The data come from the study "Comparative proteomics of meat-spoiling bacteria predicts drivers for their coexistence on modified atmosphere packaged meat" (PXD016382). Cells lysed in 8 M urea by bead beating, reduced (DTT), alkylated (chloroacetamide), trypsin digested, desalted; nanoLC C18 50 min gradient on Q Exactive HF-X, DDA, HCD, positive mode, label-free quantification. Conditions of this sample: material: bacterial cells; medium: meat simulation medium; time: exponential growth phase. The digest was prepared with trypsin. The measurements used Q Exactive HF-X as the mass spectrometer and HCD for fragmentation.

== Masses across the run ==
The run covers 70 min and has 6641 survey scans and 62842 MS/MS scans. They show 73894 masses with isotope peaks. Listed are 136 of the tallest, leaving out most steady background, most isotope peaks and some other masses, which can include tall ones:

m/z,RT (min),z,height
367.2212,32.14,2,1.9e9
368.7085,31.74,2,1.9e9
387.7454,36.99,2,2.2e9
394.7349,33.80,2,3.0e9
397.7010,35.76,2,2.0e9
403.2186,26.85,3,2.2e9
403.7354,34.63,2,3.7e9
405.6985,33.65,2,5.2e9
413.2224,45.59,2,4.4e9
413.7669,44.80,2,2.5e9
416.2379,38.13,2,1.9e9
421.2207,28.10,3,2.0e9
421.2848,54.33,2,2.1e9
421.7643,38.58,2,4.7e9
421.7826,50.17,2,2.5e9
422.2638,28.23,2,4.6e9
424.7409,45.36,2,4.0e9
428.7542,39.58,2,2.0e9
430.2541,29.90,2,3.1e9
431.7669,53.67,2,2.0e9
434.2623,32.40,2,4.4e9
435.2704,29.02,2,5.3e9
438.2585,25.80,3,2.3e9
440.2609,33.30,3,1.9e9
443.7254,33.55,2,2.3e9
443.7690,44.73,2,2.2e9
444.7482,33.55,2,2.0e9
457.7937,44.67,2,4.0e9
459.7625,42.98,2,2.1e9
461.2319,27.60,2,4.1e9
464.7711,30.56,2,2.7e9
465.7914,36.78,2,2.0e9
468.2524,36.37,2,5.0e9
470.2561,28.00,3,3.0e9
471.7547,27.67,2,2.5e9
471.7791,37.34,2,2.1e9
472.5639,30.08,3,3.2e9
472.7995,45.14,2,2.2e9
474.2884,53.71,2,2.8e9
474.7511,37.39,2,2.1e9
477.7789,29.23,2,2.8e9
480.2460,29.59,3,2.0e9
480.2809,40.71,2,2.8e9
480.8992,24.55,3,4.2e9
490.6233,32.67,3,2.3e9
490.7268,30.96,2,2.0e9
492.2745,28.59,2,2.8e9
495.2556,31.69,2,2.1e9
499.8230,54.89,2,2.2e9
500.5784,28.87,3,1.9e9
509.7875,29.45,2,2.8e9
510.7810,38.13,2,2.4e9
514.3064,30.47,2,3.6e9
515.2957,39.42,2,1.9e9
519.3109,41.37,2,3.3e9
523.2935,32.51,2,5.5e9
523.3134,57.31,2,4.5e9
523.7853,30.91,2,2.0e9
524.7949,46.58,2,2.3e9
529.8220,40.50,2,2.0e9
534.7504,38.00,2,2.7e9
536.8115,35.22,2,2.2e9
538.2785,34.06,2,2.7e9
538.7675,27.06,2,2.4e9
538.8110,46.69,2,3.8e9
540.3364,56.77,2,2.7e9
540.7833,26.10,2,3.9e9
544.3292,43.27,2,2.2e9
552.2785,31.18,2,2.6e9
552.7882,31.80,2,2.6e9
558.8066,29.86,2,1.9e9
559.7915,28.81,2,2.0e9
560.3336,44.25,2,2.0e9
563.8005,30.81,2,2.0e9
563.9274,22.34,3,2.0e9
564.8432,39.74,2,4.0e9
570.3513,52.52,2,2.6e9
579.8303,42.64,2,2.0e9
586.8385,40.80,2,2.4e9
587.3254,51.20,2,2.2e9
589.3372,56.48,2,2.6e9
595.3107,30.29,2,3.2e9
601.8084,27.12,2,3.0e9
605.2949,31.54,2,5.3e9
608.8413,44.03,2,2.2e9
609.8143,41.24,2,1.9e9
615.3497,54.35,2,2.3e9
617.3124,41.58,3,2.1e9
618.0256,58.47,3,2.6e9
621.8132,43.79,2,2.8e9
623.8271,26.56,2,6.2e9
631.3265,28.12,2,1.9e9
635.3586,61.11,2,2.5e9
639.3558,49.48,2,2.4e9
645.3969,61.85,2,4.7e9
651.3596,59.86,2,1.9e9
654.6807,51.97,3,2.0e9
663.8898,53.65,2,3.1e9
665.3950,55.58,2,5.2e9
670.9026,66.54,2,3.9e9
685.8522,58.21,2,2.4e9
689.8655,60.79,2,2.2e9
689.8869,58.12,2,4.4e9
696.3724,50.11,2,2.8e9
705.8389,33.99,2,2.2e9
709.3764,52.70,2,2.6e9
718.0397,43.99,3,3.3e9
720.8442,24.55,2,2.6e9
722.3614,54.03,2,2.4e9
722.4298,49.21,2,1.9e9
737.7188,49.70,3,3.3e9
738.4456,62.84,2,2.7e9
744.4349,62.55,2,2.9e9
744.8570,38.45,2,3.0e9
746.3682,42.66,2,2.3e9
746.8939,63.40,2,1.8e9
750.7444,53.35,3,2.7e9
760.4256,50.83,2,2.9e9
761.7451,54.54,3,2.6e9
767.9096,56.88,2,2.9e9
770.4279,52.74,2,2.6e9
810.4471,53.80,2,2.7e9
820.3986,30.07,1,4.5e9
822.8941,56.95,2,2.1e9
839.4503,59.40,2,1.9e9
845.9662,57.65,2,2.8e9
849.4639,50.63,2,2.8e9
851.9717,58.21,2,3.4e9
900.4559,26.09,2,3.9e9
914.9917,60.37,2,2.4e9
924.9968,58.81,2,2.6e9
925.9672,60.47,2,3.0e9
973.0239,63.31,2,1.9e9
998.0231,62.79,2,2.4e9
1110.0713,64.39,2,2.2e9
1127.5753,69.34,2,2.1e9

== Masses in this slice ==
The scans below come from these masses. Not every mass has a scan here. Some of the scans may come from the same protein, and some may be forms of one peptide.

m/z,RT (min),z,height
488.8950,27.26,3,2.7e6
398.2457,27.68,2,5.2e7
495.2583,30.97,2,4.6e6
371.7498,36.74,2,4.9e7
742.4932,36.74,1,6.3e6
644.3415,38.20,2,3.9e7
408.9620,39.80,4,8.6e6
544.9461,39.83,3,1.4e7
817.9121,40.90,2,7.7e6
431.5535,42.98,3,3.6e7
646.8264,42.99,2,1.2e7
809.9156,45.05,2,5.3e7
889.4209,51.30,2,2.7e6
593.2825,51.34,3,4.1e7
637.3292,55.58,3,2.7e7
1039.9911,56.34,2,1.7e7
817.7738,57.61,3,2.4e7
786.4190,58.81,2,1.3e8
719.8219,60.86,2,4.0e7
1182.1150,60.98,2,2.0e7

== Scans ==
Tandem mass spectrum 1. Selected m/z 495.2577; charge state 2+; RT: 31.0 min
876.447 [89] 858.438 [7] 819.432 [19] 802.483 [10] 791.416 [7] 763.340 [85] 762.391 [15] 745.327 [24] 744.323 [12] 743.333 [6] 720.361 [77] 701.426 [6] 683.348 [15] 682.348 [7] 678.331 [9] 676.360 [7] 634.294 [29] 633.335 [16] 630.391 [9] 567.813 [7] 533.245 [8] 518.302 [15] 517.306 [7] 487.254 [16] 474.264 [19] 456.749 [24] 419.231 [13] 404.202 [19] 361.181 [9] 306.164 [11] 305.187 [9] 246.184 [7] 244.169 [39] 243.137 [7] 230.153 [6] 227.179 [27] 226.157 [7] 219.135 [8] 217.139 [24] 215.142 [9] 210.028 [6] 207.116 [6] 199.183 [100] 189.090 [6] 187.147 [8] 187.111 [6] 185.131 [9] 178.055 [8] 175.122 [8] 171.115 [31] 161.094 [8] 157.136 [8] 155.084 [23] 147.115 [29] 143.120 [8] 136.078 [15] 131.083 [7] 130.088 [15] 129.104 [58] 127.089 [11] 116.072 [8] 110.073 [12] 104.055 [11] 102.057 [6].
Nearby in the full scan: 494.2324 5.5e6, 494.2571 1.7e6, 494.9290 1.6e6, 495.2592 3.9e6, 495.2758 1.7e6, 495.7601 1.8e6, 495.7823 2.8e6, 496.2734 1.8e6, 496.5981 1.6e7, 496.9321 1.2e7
Likeliest peptide: none found

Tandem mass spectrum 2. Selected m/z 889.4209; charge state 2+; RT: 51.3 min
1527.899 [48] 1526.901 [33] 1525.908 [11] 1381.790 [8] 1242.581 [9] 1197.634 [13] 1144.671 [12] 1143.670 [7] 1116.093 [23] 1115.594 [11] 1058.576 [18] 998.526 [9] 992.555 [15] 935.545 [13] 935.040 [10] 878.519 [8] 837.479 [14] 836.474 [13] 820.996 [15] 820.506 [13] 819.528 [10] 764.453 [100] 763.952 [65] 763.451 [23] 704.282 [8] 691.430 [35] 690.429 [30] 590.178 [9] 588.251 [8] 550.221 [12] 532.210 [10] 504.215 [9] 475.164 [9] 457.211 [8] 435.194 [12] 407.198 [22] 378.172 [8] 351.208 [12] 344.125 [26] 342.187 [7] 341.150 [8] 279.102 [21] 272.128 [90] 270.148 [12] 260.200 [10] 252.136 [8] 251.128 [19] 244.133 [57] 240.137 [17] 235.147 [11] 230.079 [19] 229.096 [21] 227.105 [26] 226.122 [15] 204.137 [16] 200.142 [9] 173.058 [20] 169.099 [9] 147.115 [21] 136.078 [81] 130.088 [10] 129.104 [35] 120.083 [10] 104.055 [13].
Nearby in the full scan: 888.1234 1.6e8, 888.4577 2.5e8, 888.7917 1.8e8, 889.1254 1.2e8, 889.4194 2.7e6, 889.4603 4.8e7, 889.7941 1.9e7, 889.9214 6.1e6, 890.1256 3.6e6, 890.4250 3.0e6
Likeliest peptide: MFEKEDGDIFNTFGK (prob. 90%)
Labelled peaks: 147.115: y1 +K, 204.137: y2 +G, 351.208: y3 +F, 1242.581: y11, 130.088: y1-NH3, 104.055: immonium M, 120.083: immonium F

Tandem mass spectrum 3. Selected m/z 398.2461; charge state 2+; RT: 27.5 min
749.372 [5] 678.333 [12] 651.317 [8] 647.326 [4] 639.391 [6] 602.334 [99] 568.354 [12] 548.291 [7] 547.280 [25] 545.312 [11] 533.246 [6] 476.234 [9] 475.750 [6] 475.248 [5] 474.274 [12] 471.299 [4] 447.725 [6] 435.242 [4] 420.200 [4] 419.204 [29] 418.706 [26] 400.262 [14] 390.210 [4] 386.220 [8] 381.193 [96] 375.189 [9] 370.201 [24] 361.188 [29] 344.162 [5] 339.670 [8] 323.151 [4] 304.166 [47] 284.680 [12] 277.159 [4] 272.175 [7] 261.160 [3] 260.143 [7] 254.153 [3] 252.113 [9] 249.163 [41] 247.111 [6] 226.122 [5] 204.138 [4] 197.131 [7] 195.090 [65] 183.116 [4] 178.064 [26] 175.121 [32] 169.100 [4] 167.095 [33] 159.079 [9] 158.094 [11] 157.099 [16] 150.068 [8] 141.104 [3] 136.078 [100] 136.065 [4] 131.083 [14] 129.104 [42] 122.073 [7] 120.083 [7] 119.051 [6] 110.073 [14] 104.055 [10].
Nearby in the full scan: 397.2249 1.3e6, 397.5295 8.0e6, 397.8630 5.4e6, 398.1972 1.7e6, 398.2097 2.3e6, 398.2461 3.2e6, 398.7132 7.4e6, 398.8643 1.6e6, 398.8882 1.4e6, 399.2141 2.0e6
Likeliest peptide: GVAPAPVGK (prob. 90%)
Labelled peaks: 204.138: y2 +GK, 400.262: y4 +PV, 471.299: y5 +A, 568.354: y6 +P, 284.680: y6++, 639.391: y7 +A, 157.099: b2 +GV, 129.104: a2

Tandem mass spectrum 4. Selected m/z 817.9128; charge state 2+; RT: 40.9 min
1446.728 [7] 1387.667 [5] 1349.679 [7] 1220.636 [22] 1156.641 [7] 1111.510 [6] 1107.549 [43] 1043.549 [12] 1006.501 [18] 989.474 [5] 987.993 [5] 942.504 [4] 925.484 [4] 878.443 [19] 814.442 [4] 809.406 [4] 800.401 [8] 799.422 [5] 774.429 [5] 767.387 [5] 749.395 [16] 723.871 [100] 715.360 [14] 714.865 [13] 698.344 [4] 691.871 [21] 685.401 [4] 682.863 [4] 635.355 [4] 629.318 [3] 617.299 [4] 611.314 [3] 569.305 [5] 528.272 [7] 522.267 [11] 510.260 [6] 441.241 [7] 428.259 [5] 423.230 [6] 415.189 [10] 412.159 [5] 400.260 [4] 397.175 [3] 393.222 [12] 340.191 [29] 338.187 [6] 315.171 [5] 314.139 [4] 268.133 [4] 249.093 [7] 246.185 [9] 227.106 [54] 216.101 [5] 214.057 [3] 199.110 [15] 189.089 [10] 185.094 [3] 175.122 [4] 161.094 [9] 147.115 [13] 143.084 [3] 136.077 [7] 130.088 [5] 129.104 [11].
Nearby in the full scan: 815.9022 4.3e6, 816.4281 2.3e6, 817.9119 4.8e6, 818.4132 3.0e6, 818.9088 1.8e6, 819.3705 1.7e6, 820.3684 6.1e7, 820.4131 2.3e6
Likeliest peptide: TSPELTQENLEM[Oxidation]VK (prob. 99%)
Labelled peaks: 147.115: y1 +K, 246.185: y2 +V, 393.222: y3 +M[Oxidation], 522.267: y4 +E, 635.355: y5 +L, 749.395: y6 +N, 878.443: y7 +E, 1006.501: y8 +Q, 1107.549: y9 +T, 1220.636: y10 +L, 1349.679: y11 +E, 1446.728: y12 +P, 723.871: y12++, 767.387: y13++ +S, 189.089: b2 +TS, 415.189: b4 +PE, 528.272: b5 +L, 629.318: b6 +T, 129.104: y1-H2O, 130.088: y1-NH3, 685.401: y6-CH4SO, 814.442: y7-CH4SO, 942.504: y8-CH4SO, 989.474: y8-NH3, 1043.549: y9-CH4SO, 1156.641: y10-CH4SO, 691.871: y12-CH4SO++, 714.865: y12-H2O++, 715.360: y12-NH3++, 268.133: b3-H2O, 397.175: b4-H2O, 510.260: b5-H2O, 611.314: b6-H2O, 161.094: a2, 185.094: internal SP, 199.110: internal PE-CO, 227.106: internal PE, 314.139: internal SPE, 340.191: internal PEL, 441.241: internal PELT, 569.305: internal PELTQ, 698.344: internal PELTQE

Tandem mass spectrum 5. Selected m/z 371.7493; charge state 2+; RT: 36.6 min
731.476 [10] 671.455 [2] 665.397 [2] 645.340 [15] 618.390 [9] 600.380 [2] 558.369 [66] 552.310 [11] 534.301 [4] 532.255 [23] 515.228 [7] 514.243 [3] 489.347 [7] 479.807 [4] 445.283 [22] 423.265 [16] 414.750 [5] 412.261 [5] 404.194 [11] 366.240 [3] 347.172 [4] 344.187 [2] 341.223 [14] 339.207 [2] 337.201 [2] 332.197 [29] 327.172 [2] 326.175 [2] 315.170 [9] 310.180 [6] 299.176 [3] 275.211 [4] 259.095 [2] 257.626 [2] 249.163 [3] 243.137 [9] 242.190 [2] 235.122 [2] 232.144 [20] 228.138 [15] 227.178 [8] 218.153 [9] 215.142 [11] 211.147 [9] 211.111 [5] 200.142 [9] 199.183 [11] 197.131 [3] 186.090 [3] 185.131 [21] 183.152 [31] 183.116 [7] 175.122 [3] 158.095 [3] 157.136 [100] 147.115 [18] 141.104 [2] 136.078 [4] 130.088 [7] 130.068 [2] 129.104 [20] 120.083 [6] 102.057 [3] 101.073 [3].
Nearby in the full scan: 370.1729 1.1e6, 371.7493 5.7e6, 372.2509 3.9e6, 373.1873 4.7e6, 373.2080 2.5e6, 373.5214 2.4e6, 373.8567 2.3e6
Likeliest peptide: AILINAK (prob. 98%)
Labelled peaks: 147.115: y1 +K, 218.153: y2 +A, 332.197: y3 +N, 445.283: y4 +I, 558.369: y5 +L, 671.455: y6 +I, 185.131: b2 +AI, 129.104: y1-H2O, 130.088: y1-NH3, 200.142: y2-H2O, 315.170: y3-NH3, 157.136: a2, 158.095: internal NA-CO, 186.090: internal NA, 199.183: internal IL-CO, 227.178: internal IL, 228.138: internal IN, 299.176: internal INA, 341.223: internal LIN, 412.261: internal LINA

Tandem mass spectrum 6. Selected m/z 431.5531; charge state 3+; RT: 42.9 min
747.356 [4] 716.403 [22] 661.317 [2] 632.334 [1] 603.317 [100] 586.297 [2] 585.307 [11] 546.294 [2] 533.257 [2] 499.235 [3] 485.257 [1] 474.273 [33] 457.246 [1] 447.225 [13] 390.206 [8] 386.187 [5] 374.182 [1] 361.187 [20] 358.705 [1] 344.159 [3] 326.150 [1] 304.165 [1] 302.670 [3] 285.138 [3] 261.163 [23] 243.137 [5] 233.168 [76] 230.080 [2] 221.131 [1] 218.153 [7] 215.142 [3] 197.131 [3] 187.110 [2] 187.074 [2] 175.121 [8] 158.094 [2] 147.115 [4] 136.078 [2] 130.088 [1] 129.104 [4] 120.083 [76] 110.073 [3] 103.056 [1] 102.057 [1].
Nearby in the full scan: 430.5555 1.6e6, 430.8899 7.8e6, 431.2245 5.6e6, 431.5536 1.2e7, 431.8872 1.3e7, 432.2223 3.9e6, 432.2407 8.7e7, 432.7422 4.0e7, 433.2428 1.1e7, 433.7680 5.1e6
Likeliest peptide: TFHFVDVGGDAK (prob. 99%)
Labelled peaks: 147.115: y1 +K, 218.153: y2 +A, 390.206: y4 +GD, 447.225: y5 +G, 546.294: y6 +V, 386.187: b3 +TFH, 533.257: b4 +F, 632.334: b5 +V, 747.356: b6 +D, 374.182: b6++, 129.104: y1-H2O, 130.088: y1-NH3, 221.131: a2, 230.080: internal GGD, 499.235: internal HFVD, 110.073: immonium H, 120.083: immonium F

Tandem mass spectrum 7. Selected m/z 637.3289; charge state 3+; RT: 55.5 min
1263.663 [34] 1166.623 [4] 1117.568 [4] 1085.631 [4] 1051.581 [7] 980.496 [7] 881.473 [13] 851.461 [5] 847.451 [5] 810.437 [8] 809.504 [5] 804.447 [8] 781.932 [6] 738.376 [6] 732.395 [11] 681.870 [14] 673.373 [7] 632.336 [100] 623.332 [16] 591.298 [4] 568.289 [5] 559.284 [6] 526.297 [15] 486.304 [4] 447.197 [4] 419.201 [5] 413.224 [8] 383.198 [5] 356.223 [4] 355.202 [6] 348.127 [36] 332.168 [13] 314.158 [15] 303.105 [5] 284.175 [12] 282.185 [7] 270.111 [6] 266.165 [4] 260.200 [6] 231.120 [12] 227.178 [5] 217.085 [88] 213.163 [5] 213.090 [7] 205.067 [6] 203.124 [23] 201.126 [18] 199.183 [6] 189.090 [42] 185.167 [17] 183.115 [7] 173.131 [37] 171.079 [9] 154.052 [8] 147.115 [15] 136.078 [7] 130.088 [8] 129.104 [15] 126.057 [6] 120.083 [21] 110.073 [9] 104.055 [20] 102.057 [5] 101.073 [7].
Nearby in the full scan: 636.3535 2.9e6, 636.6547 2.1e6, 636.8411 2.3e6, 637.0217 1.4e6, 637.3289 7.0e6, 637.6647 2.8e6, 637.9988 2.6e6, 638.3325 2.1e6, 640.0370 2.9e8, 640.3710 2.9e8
Likeliest peptide: SEMVTVPDGIAHFLEHK (prob. 99%)
Labelled peaks: 147.115: y1 +K, 284.175: y2 +H, 413.224: y3 +E, 673.373: y5 +FL, 810.437: y6 +H, 881.473: y7 +A, 1051.581: y9 +GI, 1263.663: y11 +PD, 632.336: y11++, 681.870: y12++ +V, 732.395: y13++ +T, 781.932: y14++ +V, 847.451: y15++ +M, 217.085: b2 +SE, 348.127: b3 +M, 447.197: b4 +V, 129.104: y1-H2O, 130.088: y1-NH3, 266.165: y2-H2O, 623.332: y11-H2O++, 189.090: a2, 419.201: a4, 173.131: internal VT-CO, 183.115: internal VT-H2O, 201.126: internal VT, 203.124: internal MV-CO, 213.090: internal PD, 231.120: internal MV, 270.111: internal PDG, 314.158: internal MVT-H2O, 332.168: internal MVT, 383.198: internal PDGI, 591.298: internal PDGIAH, 102.057: immonium E, 104.055: immonium M, 110.073: immonium H, 120.083: immonium F

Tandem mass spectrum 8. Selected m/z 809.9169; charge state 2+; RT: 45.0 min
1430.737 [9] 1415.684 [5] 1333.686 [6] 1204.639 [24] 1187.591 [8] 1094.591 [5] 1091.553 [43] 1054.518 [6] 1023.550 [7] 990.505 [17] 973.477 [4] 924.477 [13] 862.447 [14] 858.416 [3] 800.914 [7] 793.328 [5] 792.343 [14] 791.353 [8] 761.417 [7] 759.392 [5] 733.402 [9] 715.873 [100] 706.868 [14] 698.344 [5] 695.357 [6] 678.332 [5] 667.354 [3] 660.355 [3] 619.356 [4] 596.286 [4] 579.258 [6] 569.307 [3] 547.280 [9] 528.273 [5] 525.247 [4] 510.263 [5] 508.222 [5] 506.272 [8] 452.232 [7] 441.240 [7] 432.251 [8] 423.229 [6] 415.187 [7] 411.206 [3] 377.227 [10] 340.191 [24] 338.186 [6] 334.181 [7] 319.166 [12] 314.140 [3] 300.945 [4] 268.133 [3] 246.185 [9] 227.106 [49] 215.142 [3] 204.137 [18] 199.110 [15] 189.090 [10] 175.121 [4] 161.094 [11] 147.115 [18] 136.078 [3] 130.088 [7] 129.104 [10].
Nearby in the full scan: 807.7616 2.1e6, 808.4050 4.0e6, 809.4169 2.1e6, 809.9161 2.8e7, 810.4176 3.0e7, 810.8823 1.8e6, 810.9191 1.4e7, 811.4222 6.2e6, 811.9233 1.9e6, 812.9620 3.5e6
Compared with scan 4, this peptide measures about 15.99 Da lighter. Shared peaks include that scan's b2, b4, b5, y1 and y2. Moved by the same mass: scan 4's y3 to 377.227, y4 to 506.272, y5 to 619.356, y6 to 733.402, y7 to 862.447.
Likeliest peptide: TSPELTQENLEMVK (prob. 99%)
Labelled peaks: 147.115: y1 +K, 246.185: y2 +V, 377.227: y3 +M, 506.272: y4 +E, 619.356: y5 +L, 733.402: y6 +N, 862.447: y7 +E, 990.505: y8 +Q, 1091.553: y9 +T, 1204.639: y10 +L, 1333.686: y11 +E, 1430.737: y12 +P, 715.873: y12++, 759.392: y13++ +S, 189.090: b2 +TS, 415.187: b4 +PE, 528.273: b5 +L, 129.104: y1-H2O, 130.088: y1-NH3, 973.477: y8-NH3, 706.868: y12-H2O++, 268.133: b3-H2O, 510.263: b5-H2O, 161.094: a2, 800.914: prec-H2O++, 199.110: internal PE-CO, 215.142: internal LT, 227.106: internal PE, 314.140: internal SPE, 340.191: internal PEL, 441.240: internal PELT, 698.344: internal PELTQE

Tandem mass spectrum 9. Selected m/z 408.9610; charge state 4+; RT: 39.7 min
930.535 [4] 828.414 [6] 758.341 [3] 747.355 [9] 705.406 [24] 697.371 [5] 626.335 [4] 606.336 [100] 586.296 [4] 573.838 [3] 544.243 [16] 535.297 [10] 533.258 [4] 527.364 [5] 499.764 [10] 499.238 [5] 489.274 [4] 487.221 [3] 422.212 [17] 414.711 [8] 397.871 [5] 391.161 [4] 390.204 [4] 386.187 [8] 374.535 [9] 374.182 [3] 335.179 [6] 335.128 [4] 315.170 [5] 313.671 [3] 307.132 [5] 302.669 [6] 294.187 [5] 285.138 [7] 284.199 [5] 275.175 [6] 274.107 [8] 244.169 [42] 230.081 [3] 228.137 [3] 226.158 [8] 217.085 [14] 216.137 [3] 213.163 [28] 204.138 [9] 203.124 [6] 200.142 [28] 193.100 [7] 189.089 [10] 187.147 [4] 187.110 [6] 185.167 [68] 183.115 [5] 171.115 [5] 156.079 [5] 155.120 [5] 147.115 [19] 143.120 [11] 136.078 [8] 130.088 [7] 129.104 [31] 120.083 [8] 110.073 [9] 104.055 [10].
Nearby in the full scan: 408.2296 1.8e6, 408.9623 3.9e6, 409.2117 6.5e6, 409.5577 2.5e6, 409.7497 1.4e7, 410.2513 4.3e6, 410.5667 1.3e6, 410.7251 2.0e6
Compared with scan 6, this peptide measures about 340.18 Da heavier. Shared peaks include that scan's b3, b4, b6, b6++ and y1.
Likeliest peptide: TFHFVDVGGDAKDPK (prob. 90%)
Labelled peaks: 147.115: y1 +K, 244.169: y2 +P, 386.187: b3 +TFH, 533.258: b4 +F, 747.355: b6 +VD, 374.182: b6++, 129.104: y1-H2O, 130.088: y1-NH3, 226.158: y2-H2O, 828.414: b7-H2O, 414.711: b7-H2O++, 110.073: immonium H, 120.083: immonium F
Probably mixed in: IVAISMGK/2 at m/z 409.75, with 204.138: y2, 213.163: b2, 284.199: b3, 335.179: y3, 422.212: y4, 535.297: y5, 606.336: y6, 705.406: y7

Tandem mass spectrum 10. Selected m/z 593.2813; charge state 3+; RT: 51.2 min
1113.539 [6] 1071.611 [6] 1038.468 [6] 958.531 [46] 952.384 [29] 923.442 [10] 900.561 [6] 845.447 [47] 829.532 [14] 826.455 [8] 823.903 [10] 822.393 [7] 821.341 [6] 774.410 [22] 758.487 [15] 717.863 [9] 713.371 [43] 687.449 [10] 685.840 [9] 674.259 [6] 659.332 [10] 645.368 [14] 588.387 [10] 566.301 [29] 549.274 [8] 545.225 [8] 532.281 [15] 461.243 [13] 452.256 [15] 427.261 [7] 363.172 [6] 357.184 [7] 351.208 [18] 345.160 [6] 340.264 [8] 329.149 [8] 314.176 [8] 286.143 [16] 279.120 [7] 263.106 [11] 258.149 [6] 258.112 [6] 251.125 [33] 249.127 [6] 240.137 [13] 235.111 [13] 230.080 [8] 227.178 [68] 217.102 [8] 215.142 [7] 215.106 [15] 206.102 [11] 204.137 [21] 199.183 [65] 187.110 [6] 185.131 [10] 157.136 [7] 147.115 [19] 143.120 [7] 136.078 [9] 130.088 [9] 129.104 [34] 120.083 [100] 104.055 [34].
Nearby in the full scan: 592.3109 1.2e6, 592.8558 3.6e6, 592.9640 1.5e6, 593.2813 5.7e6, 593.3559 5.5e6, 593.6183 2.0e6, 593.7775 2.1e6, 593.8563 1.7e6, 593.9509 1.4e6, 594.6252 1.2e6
Same neutral mass as scan 2, in a different charge state and at about the same time. Recurring here: scan 2's y1, y2 and y3.
Likeliest peptide: MFEKEDGDIFNTFGK (prob. 99%)
Labelled peaks: 147.115: y1 +K, 204.137: y2 +G, 351.208: y3 +F, 452.256: y4 +T, 566.301: y5 +N, 713.371: y6 +F, 826.455: y7 +I, 1113.539: y10 +DGD, 685.840: y12++ +KE, 823.903: y14++ +FE, 279.120: b2 +MF, 952.384: b8, 129.104: y1-H2O, 130.088: y1-NH3, 187.110: y2-NH3, 549.274: y5-NH3, 251.125: a2, 345.160: internal FNT-H2O, 363.172: internal FNT, 104.055: immonium M, 120.083: immonium F
Probably mixed in: VDAAAAVGTLVAK/2 at m/z 593.36, with 215.106: b2, 286.143: b3, 357.184: b4, 687.449: y7, 758.487: y8, 900.561: y10

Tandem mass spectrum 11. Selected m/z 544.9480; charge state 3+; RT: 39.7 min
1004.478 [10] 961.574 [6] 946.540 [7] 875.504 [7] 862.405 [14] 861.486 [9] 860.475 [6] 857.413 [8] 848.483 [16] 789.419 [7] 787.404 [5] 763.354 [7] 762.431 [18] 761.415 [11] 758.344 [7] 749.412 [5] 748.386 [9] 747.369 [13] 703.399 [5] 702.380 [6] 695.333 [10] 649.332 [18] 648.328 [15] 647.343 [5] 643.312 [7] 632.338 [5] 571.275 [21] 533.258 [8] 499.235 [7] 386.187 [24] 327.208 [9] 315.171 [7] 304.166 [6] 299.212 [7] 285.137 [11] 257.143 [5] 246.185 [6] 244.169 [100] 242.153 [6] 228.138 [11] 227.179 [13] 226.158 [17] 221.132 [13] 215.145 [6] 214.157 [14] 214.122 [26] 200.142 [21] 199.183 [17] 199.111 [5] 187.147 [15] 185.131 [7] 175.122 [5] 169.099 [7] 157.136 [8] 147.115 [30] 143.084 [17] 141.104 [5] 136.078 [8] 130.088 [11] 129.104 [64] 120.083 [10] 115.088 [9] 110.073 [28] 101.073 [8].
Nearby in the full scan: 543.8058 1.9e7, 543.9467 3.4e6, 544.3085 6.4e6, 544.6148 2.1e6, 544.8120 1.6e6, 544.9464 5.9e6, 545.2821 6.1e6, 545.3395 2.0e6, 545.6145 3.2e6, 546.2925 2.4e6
Same neutral mass as scan 9, in a different charge state and at about the same time. The peaks in common include that scan's b3, b4, y1 and y2.
Likeliest peptide: TFHFVDVGGDAKDPK (prob. 90%)
Labelled peaks: 147.115: y1 +K, 244.169: y2 +P, 787.404: y8, 386.187: b3 +TFH, 533.258: b4 +F, 695.333: b13++, 129.104: y1-H2O, 130.088: y1-NH3, 226.158: y2-H2O, 221.132: a2, 315.171: internal DAK, 499.235: internal HFVD, 110.073: immonium H, 120.083: immonium F
Probably mixed in: AAALLAESDVK/2 at m/z 544.31, with 143.084: b2, 214.122: b3, 246.185: y2, 327.208: b4, 648.328: y6, 761.415: y7

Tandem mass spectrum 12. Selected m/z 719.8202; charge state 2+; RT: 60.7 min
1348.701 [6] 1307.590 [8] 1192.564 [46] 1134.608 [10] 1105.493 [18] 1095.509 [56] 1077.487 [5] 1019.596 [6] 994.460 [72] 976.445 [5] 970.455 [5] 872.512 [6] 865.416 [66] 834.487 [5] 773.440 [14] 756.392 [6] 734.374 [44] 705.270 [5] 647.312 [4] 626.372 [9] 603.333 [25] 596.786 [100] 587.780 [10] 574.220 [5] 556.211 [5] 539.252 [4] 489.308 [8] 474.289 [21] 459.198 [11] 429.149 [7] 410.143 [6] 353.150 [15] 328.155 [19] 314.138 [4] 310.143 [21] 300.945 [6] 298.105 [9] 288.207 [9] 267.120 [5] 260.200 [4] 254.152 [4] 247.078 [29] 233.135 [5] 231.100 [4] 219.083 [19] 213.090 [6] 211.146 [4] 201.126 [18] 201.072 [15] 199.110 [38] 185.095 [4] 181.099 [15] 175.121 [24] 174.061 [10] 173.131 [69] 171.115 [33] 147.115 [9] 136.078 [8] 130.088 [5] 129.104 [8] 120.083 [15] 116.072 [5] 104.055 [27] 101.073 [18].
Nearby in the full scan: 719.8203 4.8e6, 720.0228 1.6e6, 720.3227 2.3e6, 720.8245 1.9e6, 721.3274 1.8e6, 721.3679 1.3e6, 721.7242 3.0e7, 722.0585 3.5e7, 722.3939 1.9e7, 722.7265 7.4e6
Likeliest peptide: MDPTEMMEWIR (prob. 99%)
Labelled peaks: 175.121: y1 +R, 288.207: y2 +I, 474.289: y3 +W, 603.333: y4 +E, 734.374: y5 +M, 865.416: y6 +M, 994.460: y7 +E, 1095.509: y8 +T, 1192.564: y9 +P, 596.786: y9++, 1307.590: y10 +D, 247.078: b2 +MD, 574.220: b5 +PTE, 705.270: b6 +M, 976.445: y7-H2O, 539.252: y8-H2O++, 587.780: y9-H2O++, 556.211: b5-H2O, 219.083: a2, 171.115: internal PT-CO, 181.099: internal PT-H2O, 185.095: internal DP-CO, 199.110: internal PT, 213.090: internal DP, 231.100: internal TE, 310.143: internal PTE-H2O, 314.138: internal DPT, 328.155: internal PTE, 459.198: internal PTEM, 104.055: immonium M

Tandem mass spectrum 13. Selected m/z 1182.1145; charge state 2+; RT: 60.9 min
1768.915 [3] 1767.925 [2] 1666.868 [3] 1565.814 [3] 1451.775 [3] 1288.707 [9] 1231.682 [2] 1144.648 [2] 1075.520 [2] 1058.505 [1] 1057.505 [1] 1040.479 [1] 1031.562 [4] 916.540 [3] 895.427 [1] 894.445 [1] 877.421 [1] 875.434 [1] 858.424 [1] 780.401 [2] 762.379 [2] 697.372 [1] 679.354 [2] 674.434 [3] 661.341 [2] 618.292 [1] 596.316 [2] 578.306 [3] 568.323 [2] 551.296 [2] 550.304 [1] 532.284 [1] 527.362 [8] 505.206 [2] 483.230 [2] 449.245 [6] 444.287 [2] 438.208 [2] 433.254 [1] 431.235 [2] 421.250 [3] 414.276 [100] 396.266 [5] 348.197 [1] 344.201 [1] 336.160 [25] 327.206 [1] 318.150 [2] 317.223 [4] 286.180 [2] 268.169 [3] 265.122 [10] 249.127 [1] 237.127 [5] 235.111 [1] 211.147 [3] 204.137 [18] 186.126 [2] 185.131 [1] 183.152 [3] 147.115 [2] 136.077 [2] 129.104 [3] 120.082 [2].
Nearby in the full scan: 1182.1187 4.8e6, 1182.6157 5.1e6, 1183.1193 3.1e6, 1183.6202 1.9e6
Likeliest peptide: TYALFTTNYGSIDNQFIPLGK (prob. 99%)
Labelled peaks: 147.115: y1 +K, 204.137: y2 +G, 317.223: y3 +L, 414.276: y4 +P, 527.362: y5 +I, 674.434: y6 +F, 916.540: y8 +NQ, 1031.562: y9 +D, 1144.648: y10 +I, 1231.682: y11 +S, 1288.707: y12 +G, 1451.775: y13 +Y, 1565.814: y14 +N, 1666.868: y15 +T, 1767.925: y16 +T, 265.122: b2 +TY, 336.160: b3 +A, 449.245: b4 +L, 596.316: b5 +F, 1075.520: b9, 129.104: y1-H2O, 186.126: y2-H2O, 396.266: y4-H2O, 318.150: b3-H2O, 431.235: b4-H2O, 578.306: b5-H2O, 679.354: b6-H2O, 780.401: b7-H2O, 894.445: b8-H2O, 895.427: b8-NH3, 1057.505: b9-H2O, 1058.505: b9-NH3, 237.127: a2, 421.250: a4, 568.323: a5, 183.152: internal IP-CO, 185.131: internal AL, 211.147: internal IP, 235.111: internal YA, 249.127: internal FT, 268.169: internal PLG, 348.197: internal YAL, 433.254: internal ALFT, 120.082: immonium F, 136.077: immonium Y, 1768.915: y16 isotope

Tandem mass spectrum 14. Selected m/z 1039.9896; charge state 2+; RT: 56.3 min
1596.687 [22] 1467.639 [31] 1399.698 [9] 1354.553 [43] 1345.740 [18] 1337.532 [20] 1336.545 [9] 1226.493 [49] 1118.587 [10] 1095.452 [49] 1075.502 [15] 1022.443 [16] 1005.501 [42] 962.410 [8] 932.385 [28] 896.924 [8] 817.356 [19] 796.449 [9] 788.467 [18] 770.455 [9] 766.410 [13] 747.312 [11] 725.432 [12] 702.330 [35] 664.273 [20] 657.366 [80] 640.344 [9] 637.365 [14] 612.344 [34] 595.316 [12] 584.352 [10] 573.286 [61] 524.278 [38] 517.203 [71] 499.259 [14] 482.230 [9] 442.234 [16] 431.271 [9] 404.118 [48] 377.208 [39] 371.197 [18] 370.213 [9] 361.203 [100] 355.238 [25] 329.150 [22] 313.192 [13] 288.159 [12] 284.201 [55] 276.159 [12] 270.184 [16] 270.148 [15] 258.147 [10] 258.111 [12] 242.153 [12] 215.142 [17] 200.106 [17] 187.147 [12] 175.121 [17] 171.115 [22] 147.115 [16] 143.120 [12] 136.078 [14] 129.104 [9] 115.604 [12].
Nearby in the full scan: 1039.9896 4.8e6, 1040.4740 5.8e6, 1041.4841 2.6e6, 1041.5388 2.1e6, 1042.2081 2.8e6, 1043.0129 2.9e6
Likeliest peptide: GIIAQEIQMYDDEPDWR (prob. 99%)
Labelled peaks: 175.121: y1 +R, 361.203: y2 +W, 573.286: y4 +PD, 702.330: y5 +E, 817.356: y6 +D, 932.385: y7 +D, 1095.452: y8 +Y, 1226.493: y9 +M, 1354.553: y10 +Q, 1467.639: y11 +I, 1596.687: y12 +E, 171.115: b2 +GI, 284.201: b3 +I, 355.238: b4 +A, 612.344: b6 +QE, 725.432: b7 +I, 1336.545: y10-H2O, 1337.532: y10-NH3, 595.316: b6-NH3, 143.120: a2, 584.352: a6, 200.106: internal AQ, 242.153: internal IQ, 258.111: internal QE, 313.192: internal IAQ, 329.150: internal AQE, 371.197: internal QEI, 442.234: internal IAQE, 499.259: internal QEIQ, 136.078: immonium Y

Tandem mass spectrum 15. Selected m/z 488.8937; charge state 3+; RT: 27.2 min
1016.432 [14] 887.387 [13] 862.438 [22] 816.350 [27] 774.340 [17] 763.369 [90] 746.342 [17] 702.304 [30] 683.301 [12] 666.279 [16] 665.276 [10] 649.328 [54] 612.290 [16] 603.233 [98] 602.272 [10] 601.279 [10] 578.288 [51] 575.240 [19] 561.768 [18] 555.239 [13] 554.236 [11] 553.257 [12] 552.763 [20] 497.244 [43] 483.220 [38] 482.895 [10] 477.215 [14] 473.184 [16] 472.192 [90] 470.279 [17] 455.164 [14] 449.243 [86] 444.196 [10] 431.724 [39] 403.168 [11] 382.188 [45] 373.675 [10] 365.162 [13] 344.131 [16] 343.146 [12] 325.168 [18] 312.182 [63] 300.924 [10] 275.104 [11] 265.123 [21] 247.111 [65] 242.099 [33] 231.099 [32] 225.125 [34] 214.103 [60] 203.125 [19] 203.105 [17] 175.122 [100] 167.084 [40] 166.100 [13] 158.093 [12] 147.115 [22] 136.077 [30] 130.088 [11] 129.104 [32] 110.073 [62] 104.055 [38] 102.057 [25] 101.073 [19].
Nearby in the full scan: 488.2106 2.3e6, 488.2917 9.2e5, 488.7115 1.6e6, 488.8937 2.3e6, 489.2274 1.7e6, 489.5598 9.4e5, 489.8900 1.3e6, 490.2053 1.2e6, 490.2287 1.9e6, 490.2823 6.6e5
Likeliest peptide: none found

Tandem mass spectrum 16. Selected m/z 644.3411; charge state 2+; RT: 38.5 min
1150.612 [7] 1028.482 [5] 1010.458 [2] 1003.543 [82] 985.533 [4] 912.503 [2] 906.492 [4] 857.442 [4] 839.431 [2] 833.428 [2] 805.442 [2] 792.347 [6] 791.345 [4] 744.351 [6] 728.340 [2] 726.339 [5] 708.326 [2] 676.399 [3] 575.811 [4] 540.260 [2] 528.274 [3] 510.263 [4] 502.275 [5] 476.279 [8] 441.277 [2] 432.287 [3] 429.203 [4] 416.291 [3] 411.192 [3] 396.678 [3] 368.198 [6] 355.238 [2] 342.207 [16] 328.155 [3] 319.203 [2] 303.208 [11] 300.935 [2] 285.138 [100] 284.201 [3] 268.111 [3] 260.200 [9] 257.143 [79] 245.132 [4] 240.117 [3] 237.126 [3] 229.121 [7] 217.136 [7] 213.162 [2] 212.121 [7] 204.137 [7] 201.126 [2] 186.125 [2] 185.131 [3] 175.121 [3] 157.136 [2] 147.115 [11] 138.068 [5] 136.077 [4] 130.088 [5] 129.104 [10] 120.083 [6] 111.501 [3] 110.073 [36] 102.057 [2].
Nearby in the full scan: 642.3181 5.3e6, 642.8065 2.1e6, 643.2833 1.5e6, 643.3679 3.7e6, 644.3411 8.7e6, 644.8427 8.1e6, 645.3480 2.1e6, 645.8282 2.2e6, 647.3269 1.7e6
Likeliest peptide: HFPTETVSEIK (prob. 99%)
Labelled peaks: 147.115: y1 +K, 260.200: y2 +I, 476.279: y4 +SE, 676.399: y6 +TV, 805.442: y7 +E, 906.492: y8 +T, 1003.543: y9 +P, 502.275: y9++, 1150.612: y10 +F, 575.811: y10++, 285.138: b2 +HF, 1028.482: b9, 129.104: y1-H2O, 130.088: y1-NH3, 985.533: y9-H2O, 257.143: a2, 201.126: internal TV, 217.136: internal FP-CO, 245.132: internal FP, 328.155: internal PTE, 429.203: internal PTET, 528.274: internal PTETV, 102.057: immonium E, 110.073: immonium H, 120.083: immonium F

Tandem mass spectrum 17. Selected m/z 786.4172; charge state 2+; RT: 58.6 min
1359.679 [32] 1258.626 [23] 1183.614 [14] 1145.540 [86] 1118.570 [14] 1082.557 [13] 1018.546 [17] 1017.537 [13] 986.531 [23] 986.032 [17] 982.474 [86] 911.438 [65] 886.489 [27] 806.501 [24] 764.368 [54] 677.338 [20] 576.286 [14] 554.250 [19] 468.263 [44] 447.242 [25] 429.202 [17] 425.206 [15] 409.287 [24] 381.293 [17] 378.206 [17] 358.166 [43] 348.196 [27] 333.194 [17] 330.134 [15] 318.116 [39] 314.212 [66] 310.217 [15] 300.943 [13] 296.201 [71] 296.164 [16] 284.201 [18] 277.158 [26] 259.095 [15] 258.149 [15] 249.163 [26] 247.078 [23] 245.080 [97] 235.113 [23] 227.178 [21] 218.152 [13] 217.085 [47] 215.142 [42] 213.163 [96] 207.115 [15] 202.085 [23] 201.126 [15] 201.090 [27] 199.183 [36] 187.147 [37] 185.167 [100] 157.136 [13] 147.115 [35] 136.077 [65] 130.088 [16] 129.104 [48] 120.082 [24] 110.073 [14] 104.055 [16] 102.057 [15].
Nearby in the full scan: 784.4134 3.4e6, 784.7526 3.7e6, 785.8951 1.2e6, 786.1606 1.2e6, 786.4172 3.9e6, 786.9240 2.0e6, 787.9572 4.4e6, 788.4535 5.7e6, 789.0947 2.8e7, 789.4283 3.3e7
Likeliest peptide: VLTLYAFSTENWK (prob. 99%)
Labelled peaks: 147.115: y1 +K, 333.194: y2 +W, 447.242: y3 +N, 576.286: y4 +E, 677.338: y5 +T, 764.368: y6 +S, 911.438: y7 +F, 982.474: y8 +A, 1145.540: y9 +Y, 1258.626: y10 +L, 1359.679: y11 +T, 213.163: b2 +VL, 314.212: b3 +T, 129.104: y1-H2O, 130.088: y1-NH3, 296.201: b3-H2O, 409.287: b4-H2O, 185.167: a2, 187.147: internal LT-CO, 207.115: internal YA-CO, 215.142: internal LT, 235.113: internal YA, 249.163: internal LY-CO, 277.158: internal LY, 348.196: internal LYA, 378.206: internal TLY, 102.057: immonium E, 120.082: immonium F, 136.077: immonium Y

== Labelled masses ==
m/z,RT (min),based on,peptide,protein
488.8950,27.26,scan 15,no label,-
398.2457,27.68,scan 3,GVAPAPVGK,Pitrilysin family protein (A0AAW9K7N5)
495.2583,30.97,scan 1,no label,-
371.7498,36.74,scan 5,AILINAK,Pitrilysin family protein (A0AAW9K7N5)
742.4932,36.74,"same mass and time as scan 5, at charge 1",AILINAK,Pitrilysin family protein (A0AAW9K7N5)
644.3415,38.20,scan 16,HFPTETVSEIK,Pitrilysin family protein (A0AAW9K7N5)
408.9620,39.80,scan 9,TFHFVDVGGDAKDPK,Pitrilysin family protein (A0AAW9K7N5)
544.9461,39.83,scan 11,TFHFVDVGGDAKDPK,Pitrilysin family protein (A0AAW9K7N5)
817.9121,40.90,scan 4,TSPELTQENLEM[Oxidation]VK,Pitrilysin family protein (A0AAW9K7N5)
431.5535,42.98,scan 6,TFHFVDVGGDAK,Pitrilysin family protein (A0AAW9K7N5)
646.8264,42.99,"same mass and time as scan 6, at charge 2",TFHFVDVGGDAK,Pitrilysin family protein (A0AAW9K7N5)
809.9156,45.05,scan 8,TSPELTQENLEMVK,Pitrilysin family protein (A0AAW9K7N5)
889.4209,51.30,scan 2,MFEKEDGDIFNTFGK,Pitrilysin family protein (A0AAW9K7N5)
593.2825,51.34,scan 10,MFEKEDGDIFNTFGK,Pitrilysin family protein (A0AAW9K7N5)
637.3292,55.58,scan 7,SEMVTVPDGIAHFLEHK,Pitrilysin family protein (A0AAW9K7N5)
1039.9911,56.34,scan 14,GIIAQEIQMYDDEPDWR,Pitrilysin family protein (A0AAW9K7N5)
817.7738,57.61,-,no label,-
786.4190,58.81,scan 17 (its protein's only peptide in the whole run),VLTLYAFSTENWK,Isoprenyl transferase (A0AAW9K326) (rests on one peptide)
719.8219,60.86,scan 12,MDPTEMMEWIR,Pitrilysin family protein (A0AAW9K7N5)
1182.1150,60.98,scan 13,TYALFTTNYGSIDNQFIPLGK,Pitrilysin family protein (A0AAW9K7N5)

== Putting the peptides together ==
- Scans 2, 3, 4, 5, 6, 7, 8, 9, 10, 11, 12, 13, 14 and 16: 11 peptides of Pitrilysin family protein (RAK27_06500, A0AAW9K7N5). These scans cover residues 35-87, 137-153, 208-218, 235-245, 265-273, 319-333 and 341-361 of its 433 residues.